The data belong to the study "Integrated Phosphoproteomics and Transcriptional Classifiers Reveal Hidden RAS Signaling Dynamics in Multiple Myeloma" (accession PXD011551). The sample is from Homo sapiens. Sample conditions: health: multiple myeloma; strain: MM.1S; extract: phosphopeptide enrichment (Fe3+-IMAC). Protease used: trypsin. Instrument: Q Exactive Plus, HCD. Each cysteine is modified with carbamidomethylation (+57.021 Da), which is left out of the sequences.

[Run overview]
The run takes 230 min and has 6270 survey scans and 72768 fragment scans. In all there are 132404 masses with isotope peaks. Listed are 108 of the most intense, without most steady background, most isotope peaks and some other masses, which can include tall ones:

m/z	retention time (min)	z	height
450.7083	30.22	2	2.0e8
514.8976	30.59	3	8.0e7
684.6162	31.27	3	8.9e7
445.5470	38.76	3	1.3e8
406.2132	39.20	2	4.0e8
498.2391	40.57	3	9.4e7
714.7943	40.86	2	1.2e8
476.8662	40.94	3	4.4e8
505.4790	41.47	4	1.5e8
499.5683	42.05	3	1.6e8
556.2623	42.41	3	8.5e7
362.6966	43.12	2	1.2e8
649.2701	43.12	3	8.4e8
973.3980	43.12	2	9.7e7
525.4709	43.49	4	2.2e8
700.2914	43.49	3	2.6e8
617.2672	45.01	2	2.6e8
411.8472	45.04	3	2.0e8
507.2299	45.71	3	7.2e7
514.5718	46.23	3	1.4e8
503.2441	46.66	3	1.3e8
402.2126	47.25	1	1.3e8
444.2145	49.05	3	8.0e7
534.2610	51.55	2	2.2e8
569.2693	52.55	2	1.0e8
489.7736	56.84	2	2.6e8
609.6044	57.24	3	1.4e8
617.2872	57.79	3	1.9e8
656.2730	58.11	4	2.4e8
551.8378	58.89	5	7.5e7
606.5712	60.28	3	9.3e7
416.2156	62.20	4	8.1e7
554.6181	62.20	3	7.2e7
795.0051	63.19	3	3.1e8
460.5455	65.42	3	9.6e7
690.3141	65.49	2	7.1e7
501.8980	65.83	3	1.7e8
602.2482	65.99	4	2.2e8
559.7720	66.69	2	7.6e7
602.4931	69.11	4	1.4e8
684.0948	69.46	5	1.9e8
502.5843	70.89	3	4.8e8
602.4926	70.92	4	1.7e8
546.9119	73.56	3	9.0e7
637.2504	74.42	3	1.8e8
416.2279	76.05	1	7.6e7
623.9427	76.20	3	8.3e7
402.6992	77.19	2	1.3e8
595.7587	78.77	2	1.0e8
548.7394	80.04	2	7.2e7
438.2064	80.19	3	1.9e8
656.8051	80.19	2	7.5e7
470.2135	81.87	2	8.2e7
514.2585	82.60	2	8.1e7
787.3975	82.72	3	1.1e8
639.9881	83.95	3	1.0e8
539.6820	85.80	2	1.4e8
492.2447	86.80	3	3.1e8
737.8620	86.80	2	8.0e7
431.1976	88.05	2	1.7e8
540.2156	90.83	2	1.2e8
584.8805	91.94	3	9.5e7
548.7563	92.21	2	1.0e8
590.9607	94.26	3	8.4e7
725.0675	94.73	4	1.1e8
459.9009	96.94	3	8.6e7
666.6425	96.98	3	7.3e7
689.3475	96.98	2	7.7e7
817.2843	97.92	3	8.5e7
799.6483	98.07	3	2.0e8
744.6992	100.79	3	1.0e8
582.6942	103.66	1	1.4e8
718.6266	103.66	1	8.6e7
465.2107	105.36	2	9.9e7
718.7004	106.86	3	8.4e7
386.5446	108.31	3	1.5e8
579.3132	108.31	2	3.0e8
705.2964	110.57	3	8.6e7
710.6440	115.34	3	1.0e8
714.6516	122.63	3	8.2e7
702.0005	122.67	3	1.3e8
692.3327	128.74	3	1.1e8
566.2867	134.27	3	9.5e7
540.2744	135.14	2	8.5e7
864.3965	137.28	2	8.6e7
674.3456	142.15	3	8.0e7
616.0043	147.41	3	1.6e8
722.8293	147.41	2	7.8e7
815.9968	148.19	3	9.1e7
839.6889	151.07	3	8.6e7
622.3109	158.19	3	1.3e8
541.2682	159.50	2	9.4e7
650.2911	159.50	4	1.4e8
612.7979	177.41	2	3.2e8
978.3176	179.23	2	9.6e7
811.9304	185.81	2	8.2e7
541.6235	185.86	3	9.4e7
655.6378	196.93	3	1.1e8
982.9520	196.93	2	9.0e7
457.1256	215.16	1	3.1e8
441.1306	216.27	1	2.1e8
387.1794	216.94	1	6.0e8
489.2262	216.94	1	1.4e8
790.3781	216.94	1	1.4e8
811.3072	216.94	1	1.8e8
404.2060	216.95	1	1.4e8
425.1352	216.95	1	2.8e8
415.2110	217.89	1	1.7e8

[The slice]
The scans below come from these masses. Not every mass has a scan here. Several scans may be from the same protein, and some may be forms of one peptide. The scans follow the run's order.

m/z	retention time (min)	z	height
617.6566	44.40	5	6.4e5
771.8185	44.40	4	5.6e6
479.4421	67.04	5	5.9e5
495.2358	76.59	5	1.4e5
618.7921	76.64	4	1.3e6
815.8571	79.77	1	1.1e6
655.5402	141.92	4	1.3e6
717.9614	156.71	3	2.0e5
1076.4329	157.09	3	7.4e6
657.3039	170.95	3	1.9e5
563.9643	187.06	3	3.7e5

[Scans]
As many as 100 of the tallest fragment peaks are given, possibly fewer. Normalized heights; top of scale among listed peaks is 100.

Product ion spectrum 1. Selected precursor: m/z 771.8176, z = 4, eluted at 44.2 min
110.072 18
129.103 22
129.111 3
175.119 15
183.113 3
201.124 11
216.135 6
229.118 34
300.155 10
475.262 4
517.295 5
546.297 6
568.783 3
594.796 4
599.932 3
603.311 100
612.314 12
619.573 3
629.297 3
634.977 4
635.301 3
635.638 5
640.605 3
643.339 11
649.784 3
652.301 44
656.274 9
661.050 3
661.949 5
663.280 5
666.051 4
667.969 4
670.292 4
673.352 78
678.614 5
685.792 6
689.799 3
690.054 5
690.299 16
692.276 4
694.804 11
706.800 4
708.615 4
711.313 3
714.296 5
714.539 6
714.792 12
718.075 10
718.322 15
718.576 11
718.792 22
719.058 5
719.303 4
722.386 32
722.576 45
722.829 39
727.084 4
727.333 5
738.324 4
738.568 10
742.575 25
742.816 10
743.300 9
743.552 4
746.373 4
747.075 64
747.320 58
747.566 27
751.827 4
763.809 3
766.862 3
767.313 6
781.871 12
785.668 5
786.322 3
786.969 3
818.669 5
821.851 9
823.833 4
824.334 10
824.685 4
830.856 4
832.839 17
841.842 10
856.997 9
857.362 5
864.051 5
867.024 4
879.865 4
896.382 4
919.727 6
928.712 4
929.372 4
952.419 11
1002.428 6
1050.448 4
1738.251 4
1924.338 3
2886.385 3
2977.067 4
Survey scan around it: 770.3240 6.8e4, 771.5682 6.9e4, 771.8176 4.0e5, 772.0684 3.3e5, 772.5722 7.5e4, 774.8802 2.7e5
Best candidate: IDASKNEEDEGHSNSS(ph)PRHS(ph)EAATAQR as its M+1 isotope (probable, 90%)
Source protein: Heterogeneous nuclear ribonucleoprotein D0 (HNRNPD, Q14103)
Fragment ions:
603.311	y(11)-H3PO4++
747.075	precursor-H3PO4++++
747.320	precursor-H3PO4++++ 13C
652.301	y(11)++
229.118	b(2)
747.566	precursor-H3PO4++++ 13C2
110.072	H immonium
175.119	y(1)
714.792	y(25)++++ 13C
201.124	a(2)
841.842	b(16)-H3PO4++
300.155	b(3)
856.997	y(22)+++
743.300	y(26)++++
714.539	y(25)++++
1002.428	b(9)
546.297	y(5)
767.313	precursor-NH3++++
663.280	b(12)++
678.614	b(18)+++
1050.448	y(9)
928.712	y(24)+++
830.856	y(15)-H3PO4++
475.262	y(4)
879.865	y(15)++
746.373	y(7)
706.800	b(13)++
743.552	y(26)++++ 13C
763.809	b(14)++

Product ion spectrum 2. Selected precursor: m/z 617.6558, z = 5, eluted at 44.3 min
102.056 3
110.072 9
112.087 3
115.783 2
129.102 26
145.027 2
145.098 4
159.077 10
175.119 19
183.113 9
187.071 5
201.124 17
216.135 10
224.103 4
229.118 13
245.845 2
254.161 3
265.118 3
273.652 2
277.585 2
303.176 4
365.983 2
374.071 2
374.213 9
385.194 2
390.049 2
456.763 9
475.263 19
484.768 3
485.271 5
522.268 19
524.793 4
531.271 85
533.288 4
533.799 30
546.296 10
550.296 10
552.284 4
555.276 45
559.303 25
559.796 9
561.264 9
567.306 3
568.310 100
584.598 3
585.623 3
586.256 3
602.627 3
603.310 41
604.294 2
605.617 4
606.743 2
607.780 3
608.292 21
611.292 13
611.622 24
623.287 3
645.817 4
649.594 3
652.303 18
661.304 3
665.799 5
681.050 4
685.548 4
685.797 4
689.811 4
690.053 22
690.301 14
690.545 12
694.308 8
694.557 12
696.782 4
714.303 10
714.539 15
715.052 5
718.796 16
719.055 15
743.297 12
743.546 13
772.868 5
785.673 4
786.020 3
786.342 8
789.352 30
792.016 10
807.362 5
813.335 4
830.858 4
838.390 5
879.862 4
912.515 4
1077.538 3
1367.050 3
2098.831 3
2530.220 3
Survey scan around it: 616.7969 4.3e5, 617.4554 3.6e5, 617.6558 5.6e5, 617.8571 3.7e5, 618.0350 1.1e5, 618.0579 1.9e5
Best candidate: IDASKNEEDEGHSNSS(ph)PRHS(ph)EAATAQR as its M+1 isotope (favoured, 80%); or IDASKNEEDEGHS(ph)NSSPRHS(ph)EAATAQR as its M+1 isotope (outside chance, 5%)
Source protein: Heterogeneous nuclear ribonucleoprotein D0 (HNRNPD, Q14103)
Fragment ions for the first candidate:
603.310	y(11)-H3PO4++
175.119	y(1)
475.263	y(4)
652.303	y(11)++
201.124	a(2)
229.118	b(2)
546.296	y(5)
374.213	y(3)
110.072	H immonium
303.176	y(2)
879.862	y(15)++
830.858	y(15)-H3PO4++
102.056	E immonium
2098.831	y(19)-H3PO4
112.087	R-NH3 immonium
273.652	y(5)++

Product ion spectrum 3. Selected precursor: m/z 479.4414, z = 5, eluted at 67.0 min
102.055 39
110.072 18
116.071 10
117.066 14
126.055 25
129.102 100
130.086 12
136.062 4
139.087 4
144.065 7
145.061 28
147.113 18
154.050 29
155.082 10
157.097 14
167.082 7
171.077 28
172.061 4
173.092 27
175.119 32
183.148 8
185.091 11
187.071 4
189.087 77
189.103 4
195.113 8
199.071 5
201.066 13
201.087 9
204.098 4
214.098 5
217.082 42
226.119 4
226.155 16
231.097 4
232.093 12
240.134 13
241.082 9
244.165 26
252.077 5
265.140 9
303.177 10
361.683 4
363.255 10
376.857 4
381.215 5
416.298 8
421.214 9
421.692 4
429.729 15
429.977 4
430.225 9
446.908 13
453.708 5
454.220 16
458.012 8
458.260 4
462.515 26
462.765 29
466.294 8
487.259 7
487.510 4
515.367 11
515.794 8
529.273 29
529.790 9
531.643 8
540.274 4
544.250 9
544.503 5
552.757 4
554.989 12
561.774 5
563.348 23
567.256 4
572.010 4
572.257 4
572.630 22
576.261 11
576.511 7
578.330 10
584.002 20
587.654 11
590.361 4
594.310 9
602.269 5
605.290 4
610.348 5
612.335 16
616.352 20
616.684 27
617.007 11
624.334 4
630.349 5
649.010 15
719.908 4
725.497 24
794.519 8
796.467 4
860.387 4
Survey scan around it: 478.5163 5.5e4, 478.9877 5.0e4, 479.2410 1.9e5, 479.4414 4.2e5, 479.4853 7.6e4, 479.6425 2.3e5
Best candidate: SESGSPSAGGHSKPPHS(ph)PLVLKR as its M+1 isotope (secure, 98%)
Source protein: Myc proto-oncogene protein (MYC, P01106)
Fragment ions:
189.087	a(2)
217.082	b(2)
102.055	E immonium
175.119	y(1)
725.497	y(6)
563.348	y(10)-H3PO4++
110.072	H immonium
612.335	y(10)++
649.010	y(18)+++
232.093	int SGS
576.261	b(13)-H2O++
587.654	y(16)+++
515.367	y(4)
363.255	y(6)++
416.298	y(3)
466.294	y(8)-H3PO4++
794.519	y(7)-H3PO4
199.071	b(2)-H2O
796.467	y(15)-H3PO4++
719.908	y(12)++

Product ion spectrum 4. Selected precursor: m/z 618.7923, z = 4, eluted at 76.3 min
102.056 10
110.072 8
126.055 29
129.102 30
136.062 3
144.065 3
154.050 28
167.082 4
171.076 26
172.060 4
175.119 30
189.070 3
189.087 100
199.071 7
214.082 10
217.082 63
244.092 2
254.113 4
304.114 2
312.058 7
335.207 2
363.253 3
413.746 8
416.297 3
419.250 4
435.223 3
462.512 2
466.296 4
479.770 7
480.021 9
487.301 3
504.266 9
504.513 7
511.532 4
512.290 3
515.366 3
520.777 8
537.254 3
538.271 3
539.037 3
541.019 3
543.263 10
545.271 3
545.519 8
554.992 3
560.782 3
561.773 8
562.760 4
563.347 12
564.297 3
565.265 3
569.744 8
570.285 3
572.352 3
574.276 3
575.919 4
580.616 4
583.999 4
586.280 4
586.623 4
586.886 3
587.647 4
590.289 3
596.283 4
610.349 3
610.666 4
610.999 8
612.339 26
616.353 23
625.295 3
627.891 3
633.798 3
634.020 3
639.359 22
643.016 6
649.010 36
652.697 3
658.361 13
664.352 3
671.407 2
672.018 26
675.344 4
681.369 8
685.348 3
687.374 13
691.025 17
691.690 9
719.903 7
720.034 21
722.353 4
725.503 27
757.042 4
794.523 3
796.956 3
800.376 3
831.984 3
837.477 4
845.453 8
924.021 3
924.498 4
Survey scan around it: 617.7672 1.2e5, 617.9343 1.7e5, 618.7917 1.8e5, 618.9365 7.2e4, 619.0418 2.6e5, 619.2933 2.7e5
Best candidate: SESGS(ph)PSAGGHSKPPHS(ph)PLVLKR (probable, 95%)
Source protein: Myc proto-oncogene protein (MYC, P01106)
Fragment ions:
189.087	a(2)
217.082	b(2)
649.010	y(18)+++
175.119	y(1)
725.503	y(6)
612.339	y(10)++
563.347	y(10)-H3PO4++
102.056	E immonium
845.453	y(15)++
110.072	H immonium
199.071	b(2)-H2O
719.903	y(12)++
312.058	int SGS(ph)
587.647	y(16)+++
924.498	y(17)++
466.296	y(8)-H3PO4++
363.253	y(6)++
794.523	y(7)-H3PO4
416.297	y(3)
924.021	y(18)-H3PO4++
831.984	y(16)-H3PO4++
515.366	y(4)
304.114	b(3)

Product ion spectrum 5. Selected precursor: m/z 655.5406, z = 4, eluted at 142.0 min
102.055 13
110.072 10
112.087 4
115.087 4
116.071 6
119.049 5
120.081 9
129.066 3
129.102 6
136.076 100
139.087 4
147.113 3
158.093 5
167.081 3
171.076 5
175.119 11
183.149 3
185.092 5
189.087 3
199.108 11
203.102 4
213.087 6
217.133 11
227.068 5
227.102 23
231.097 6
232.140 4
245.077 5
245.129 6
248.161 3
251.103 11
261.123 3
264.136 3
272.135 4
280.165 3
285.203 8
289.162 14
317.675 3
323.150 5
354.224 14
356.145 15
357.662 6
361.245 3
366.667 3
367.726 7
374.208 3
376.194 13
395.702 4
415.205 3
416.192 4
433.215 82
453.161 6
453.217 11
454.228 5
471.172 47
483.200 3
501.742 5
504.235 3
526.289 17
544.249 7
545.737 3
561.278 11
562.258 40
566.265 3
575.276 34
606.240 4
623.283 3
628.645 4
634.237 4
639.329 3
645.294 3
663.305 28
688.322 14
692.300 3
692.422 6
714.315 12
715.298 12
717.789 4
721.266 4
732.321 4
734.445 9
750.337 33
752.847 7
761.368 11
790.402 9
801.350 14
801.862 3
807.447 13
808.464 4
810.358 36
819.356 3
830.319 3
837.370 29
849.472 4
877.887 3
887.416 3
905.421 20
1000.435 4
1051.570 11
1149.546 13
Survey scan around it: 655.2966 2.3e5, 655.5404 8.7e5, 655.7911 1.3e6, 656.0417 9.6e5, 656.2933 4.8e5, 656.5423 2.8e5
Best candidate: RKS(ph)PLQDPFPEEDYSSTEGSGGR (secure, 99%)
Source protein: Interferon alpha/beta receptor 2 (IFNAR2, P48551)
Fragment ions:
136.076	Y immonium
433.215	y(5)
471.172	int PEED
562.258	y(6)
810.358	b(13)++
575.276	b(9)++
750.337	y(8)
837.370	y(9)
663.305	y(7)
227.102	int PE
905.421	b(7)
526.289	b(9)-H3PO4++
356.145	int PEE
354.224	b(3)-H3PO4
289.162	y(3)
688.322	b(11)++
801.350	b(13)-H2O++
102.055	E immonium
1149.546	b(9)
807.447	b(7)-H3PO4
376.194	y(4)
715.298	int PFPEED
761.368	b(13)-H3PO4++
217.133	int PF-CO
453.217	b(7)++
199.108	int PE-CO
251.103	int YS
1051.570	b(9)-H3PO4
175.119	y(1)
120.081	F immonium
790.402	b(6)
285.203	b(2)
752.847	b(12)++
544.249	y(6)-H2O
453.161	int DYSS
231.097	int TE
213.087	int DP
692.422	b(6)-H3PO4
245.129	int PF
185.092	int DP-CO
245.077	int ED
454.228	int PLQD
171.076	int ST-H2O
323.150	y(7)-H2O++
501.742	b(8)++
227.068	int ED-H2O
158.093	y(1)-NH3
395.702	b(6)++
232.140	y(2)
203.102	int TE-CO
721.266	int PEEDYS
416.192	y(5)-NH3
112.087	R-NH3 immonium
272.135	y(3)-NH3
732.321	y(8)-H2O
634.237	int PEEDY
1000.435	y(10)
264.136	b(6)+++
366.667	y(8)-H2O++
819.356	y(9)-H2O
566.265	b(9)-H2O++
887.416	b(7)-H2O
189.087	int ST
415.205	y(5)-H2O
645.294	y(7)-H2O
639.329	b(11)-H3PO4++

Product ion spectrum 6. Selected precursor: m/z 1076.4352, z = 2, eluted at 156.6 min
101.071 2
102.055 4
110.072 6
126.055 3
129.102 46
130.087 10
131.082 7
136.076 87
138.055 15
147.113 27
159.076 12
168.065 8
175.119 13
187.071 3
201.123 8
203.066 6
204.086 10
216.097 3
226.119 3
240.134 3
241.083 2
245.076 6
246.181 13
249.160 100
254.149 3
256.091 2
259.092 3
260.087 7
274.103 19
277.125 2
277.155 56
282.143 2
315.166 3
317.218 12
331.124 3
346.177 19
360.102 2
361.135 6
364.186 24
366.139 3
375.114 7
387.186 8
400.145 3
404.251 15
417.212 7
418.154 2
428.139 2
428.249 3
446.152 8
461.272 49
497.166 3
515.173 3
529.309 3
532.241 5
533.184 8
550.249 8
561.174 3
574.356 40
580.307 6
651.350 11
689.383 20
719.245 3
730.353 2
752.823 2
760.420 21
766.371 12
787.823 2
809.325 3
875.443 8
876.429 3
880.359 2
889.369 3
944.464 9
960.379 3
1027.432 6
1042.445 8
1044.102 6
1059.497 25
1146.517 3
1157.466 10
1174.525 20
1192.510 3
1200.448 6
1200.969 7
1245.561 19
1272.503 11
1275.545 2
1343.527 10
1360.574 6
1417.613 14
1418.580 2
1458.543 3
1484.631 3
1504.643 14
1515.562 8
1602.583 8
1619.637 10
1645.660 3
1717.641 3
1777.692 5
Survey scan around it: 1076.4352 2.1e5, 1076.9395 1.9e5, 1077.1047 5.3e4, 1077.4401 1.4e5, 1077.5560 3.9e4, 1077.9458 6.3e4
Best candidate: YLSADSGDADDS(ph)DADLGSAVK (secure, 99%)
Source protein: Transcription termination factor 1 (TTF1, Q15361)
Fragment ions:
249.160	a(2)
136.076	Y immonium
277.155	b(2)
461.272	y(5)
129.102	y(1)-H2O
574.356	y(6)
147.113	y(1)
1059.497	y(11)-H3PO4
364.186	b(3)
760.420	y(8)
689.383	y(7)
1174.525	y(12)-H3PO4
346.177	b(3)-H2O
1245.561	y(13)-H3PO4
274.103	int SAD
404.251	y(4)
1417.613	y(15)-H3PO4
1504.643	y(16)-H3PO4
246.181	y(2)
159.076	int SA
317.218	y(3)
1272.503	y(12)
130.087	y(1)-NH3
1343.527	y(13)
1157.466	y(11)
944.464	y(10)-H3PO4
1042.445	y(10)
201.123	int LS
875.443	y(9)
1515.562	y(15)
550.249	b(5)
387.186	int LSAD
417.212	b(4)-H2O
375.114	int DSGD
260.087	int DSG
131.082	int SA-CO
1360.574	y(14)-H3PO4
1027.432	precursor-H3PO4++
203.066	int DS
361.135	int SADS
532.241	b(5)-H2O
809.325	b(8)
889.369	y(19)-H3PO4++
187.071	int AD
1458.543	y(14)
315.166	int GSAV
1717.641	y(17)
331.124	int ADSG
216.097	int GSA
256.091	int SAD-H2O
880.359	b(9)
752.823	y(16)-H3PO4++

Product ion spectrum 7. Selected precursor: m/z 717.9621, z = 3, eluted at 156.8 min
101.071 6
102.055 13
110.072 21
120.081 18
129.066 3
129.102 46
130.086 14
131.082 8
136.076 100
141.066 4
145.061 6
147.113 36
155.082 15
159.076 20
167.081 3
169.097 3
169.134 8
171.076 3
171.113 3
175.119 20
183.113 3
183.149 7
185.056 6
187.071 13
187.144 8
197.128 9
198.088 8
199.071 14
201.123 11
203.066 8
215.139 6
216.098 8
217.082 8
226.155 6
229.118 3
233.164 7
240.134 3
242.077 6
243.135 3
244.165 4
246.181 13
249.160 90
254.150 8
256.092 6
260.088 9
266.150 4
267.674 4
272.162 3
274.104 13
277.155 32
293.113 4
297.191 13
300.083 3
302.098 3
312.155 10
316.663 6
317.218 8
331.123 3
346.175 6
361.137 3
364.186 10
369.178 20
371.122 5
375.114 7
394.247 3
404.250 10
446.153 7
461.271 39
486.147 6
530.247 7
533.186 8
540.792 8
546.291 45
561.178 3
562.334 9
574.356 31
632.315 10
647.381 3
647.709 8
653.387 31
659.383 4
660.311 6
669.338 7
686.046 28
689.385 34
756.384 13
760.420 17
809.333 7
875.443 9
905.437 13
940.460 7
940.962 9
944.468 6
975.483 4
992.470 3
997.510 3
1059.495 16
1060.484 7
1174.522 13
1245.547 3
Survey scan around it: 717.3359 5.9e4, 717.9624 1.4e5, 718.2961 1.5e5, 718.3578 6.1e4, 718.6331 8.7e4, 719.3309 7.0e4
Same neutral mass as scan 6, at another charge and at about the same time. Recurring here: that scan's y(2), y(3), y(4), y(5), y(6), y(7), y(8) and y(9).
Best candidate: YLSADSGDADDS(ph)DADLGSAVK (secure, 99%)
Source protein: Transcription termination factor 1 (TTF1, Q15361)
Fragment ions:
136.076	Y immonium
249.160	a(2)
129.102	y(1)-H2O
461.271	y(5)
147.113	y(1)
689.385	y(7)
277.155	b(2)
574.356	y(6)
159.076	int SA
760.420	y(8)
1059.495	y(11)-H3PO4
130.086	y(1)-NH3
274.104	int SAD
246.181	y(2)
1174.522	y(12)-H3PO4
187.071	int AD
201.123	int LS
364.186	b(3)
404.250	y(4)
875.443	y(9)
260.088	int DSG
317.218	y(3)
203.066	int DS
131.082	int SA-CO
254.150	int LSA-H2O
216.098	int GSA
198.088	int GSA-H2O
809.333	b(8)
530.247	y(11)-H3PO4++
375.114	int DSGD
185.056	int DS-H2O
346.175	b(3)-H2O
242.077	int DSG-H2O
256.092	int SAD-H2O
944.468	y(10)-H3PO4
145.061	int SG
141.066	int SA-H2O
361.137	int SADS
1245.547	y(13)-H3PO4
229.118	int DL
272.162	int LSA
331.123	int ADSG
302.098	int DAD
171.113	int LG
183.113	int LS-H2O

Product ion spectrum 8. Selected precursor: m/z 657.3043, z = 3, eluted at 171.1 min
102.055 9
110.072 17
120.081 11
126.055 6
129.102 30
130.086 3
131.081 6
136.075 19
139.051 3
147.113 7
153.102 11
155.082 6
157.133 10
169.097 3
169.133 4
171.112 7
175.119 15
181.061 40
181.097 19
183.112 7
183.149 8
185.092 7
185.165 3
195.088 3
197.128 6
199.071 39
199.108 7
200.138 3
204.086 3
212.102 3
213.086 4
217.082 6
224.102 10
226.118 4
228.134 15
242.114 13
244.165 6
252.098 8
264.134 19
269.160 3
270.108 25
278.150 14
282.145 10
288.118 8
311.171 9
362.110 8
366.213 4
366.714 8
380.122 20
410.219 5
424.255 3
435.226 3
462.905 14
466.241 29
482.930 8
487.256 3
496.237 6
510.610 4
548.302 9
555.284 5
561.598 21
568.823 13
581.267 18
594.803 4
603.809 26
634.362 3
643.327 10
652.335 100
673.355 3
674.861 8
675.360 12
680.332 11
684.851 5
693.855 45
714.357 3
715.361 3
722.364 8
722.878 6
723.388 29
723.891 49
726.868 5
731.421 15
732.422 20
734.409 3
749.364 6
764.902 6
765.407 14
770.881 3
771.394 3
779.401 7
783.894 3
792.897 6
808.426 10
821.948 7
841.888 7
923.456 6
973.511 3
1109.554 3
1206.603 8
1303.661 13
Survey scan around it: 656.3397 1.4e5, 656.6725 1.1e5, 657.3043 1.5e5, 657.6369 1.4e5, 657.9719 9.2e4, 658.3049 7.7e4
Best candidate: (ac)-SSAPTT(ph)PPSVDKVDGFSR (secure, 98%)
Source protein: Serine/threonine-protein phosphatase 2A 56 kDa regulatory subunit epsilon isoform (PPP2R5E, Q16537)
Fragment ions:
652.335	y(12)++
693.855	y(13)-H3PO4++
199.071	b(2)-H2O
466.241	y(4)
603.809	y(11)++
270.108	b(3)-H2O
561.598	y(15)+++
380.122	int PTT(ph)
264.134	int PPS-H2O
581.267	y(5)
175.119	y(1)
1303.661	y(12)
120.081	F immonium
680.332	y(6)
282.145	int PPS
643.327	y(12)-H2O++
808.426	y(7)
102.055	a(1)
288.118	b(3)
362.110	int PTT(ph)-H2O
1206.603	y(11)
841.888	y(15)++
792.897	y(15)-H3PO4++
217.082	b(2)
496.237	int PPSVD
923.456	y(8)
555.284	y(10)++
594.803	y(11)-H2O++
1109.554	y(10)

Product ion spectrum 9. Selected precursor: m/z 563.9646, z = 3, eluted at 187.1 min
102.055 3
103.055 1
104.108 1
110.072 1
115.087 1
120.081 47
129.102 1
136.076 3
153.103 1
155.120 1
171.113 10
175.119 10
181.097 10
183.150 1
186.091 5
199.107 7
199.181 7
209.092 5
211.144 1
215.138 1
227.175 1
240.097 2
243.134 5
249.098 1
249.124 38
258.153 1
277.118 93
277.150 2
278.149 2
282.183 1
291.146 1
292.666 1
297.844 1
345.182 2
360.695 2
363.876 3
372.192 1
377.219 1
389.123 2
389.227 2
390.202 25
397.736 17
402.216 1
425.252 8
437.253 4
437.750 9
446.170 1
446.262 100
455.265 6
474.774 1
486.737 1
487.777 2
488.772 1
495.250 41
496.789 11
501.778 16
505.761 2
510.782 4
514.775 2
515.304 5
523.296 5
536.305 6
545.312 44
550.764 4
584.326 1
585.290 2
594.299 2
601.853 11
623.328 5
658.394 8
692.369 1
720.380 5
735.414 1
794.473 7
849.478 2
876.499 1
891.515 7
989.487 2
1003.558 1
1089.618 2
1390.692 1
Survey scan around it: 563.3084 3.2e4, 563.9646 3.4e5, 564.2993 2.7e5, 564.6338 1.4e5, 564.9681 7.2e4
Best candidate: FELLPTPPLS(ph)PSRR (secure, 99%)
Source protein: Myc proto-oncogene protein (MYC, P01106)
Fragment ions:
446.262	y(8)-H3PO4++
277.118	b(2)
120.081	F immonium
545.312	y(10)-H3PO4++
495.250	y(8)++
249.124	a(2)
390.202	b(3)
397.736	y(7)-H3PO4++
601.853	y(11)-H3PO4++
496.789	y(9)-H3PO4++
175.119	y(1)
171.113	int PT-CO
181.097	int PT-H2O
658.394	y(12)-H3PO4++
199.181	int LL-CO
199.107	int PT
891.515	y(8)-H3PO4
243.134	int EL
515.304	y(4)
102.055	E immonium
594.299	y(10)++
585.290	y(10)-H2O++
1089.618	y(10)-H3PO4
989.487	y(8)
215.138	int EL-CO
211.144	int LP
584.326	y(5)-H3PO4
292.666	y(5)-H3PO4++
183.150	int LP-CO
227.175	int LL
486.737	y(8)-NH3++
372.192	b(3)-H2O
258.153	y(4)++

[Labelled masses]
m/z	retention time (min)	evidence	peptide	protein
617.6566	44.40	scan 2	IDASKNEEDEGHSNSS(ph)PRHS(ph)EAATAQR as its M+1 isotope (site uncertain)	HNRNPD
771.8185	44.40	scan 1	IDASKNEEDEGHSNSS(ph)PRHS(ph)EAATAQR as its M+1 isotope	HNRNPD
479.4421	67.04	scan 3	SESGSPSAGGHSKPPHS(ph)PLVLKR as its M+1 isotope	MYC
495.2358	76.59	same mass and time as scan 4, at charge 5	SESGS(ph)PSAGGHSKPPHS(ph)PLVLKR	MYC
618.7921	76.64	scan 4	SESGS(ph)PSAGGHSKPPHS(ph)PLVLKR	MYC
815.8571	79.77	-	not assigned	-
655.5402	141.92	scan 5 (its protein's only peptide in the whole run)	RKS(ph)PLQDPFPEEDYSSTEGSGGR	IFNAR2 (rests on one peptide)
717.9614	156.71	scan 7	YLSADSGDADDS(ph)DADLGSAVK	TTF1
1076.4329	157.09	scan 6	YLSADSGDADDS(ph)DADLGSAVK	TTF1
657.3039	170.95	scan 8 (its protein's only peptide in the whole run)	(ac)-SSAPTT(ph)PPSVDKVDGFSR	PPP2R5E (rests on one peptide)
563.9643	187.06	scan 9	FELLPTPPLS(ph)PSRR	MYC

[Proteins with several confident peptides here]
- Scans 3, 4 and 9: 2 peptides of Myc proto-oncogene protein (MYC, P01106). These scans cover residues 68-81 and 292-314 of its 454 residues.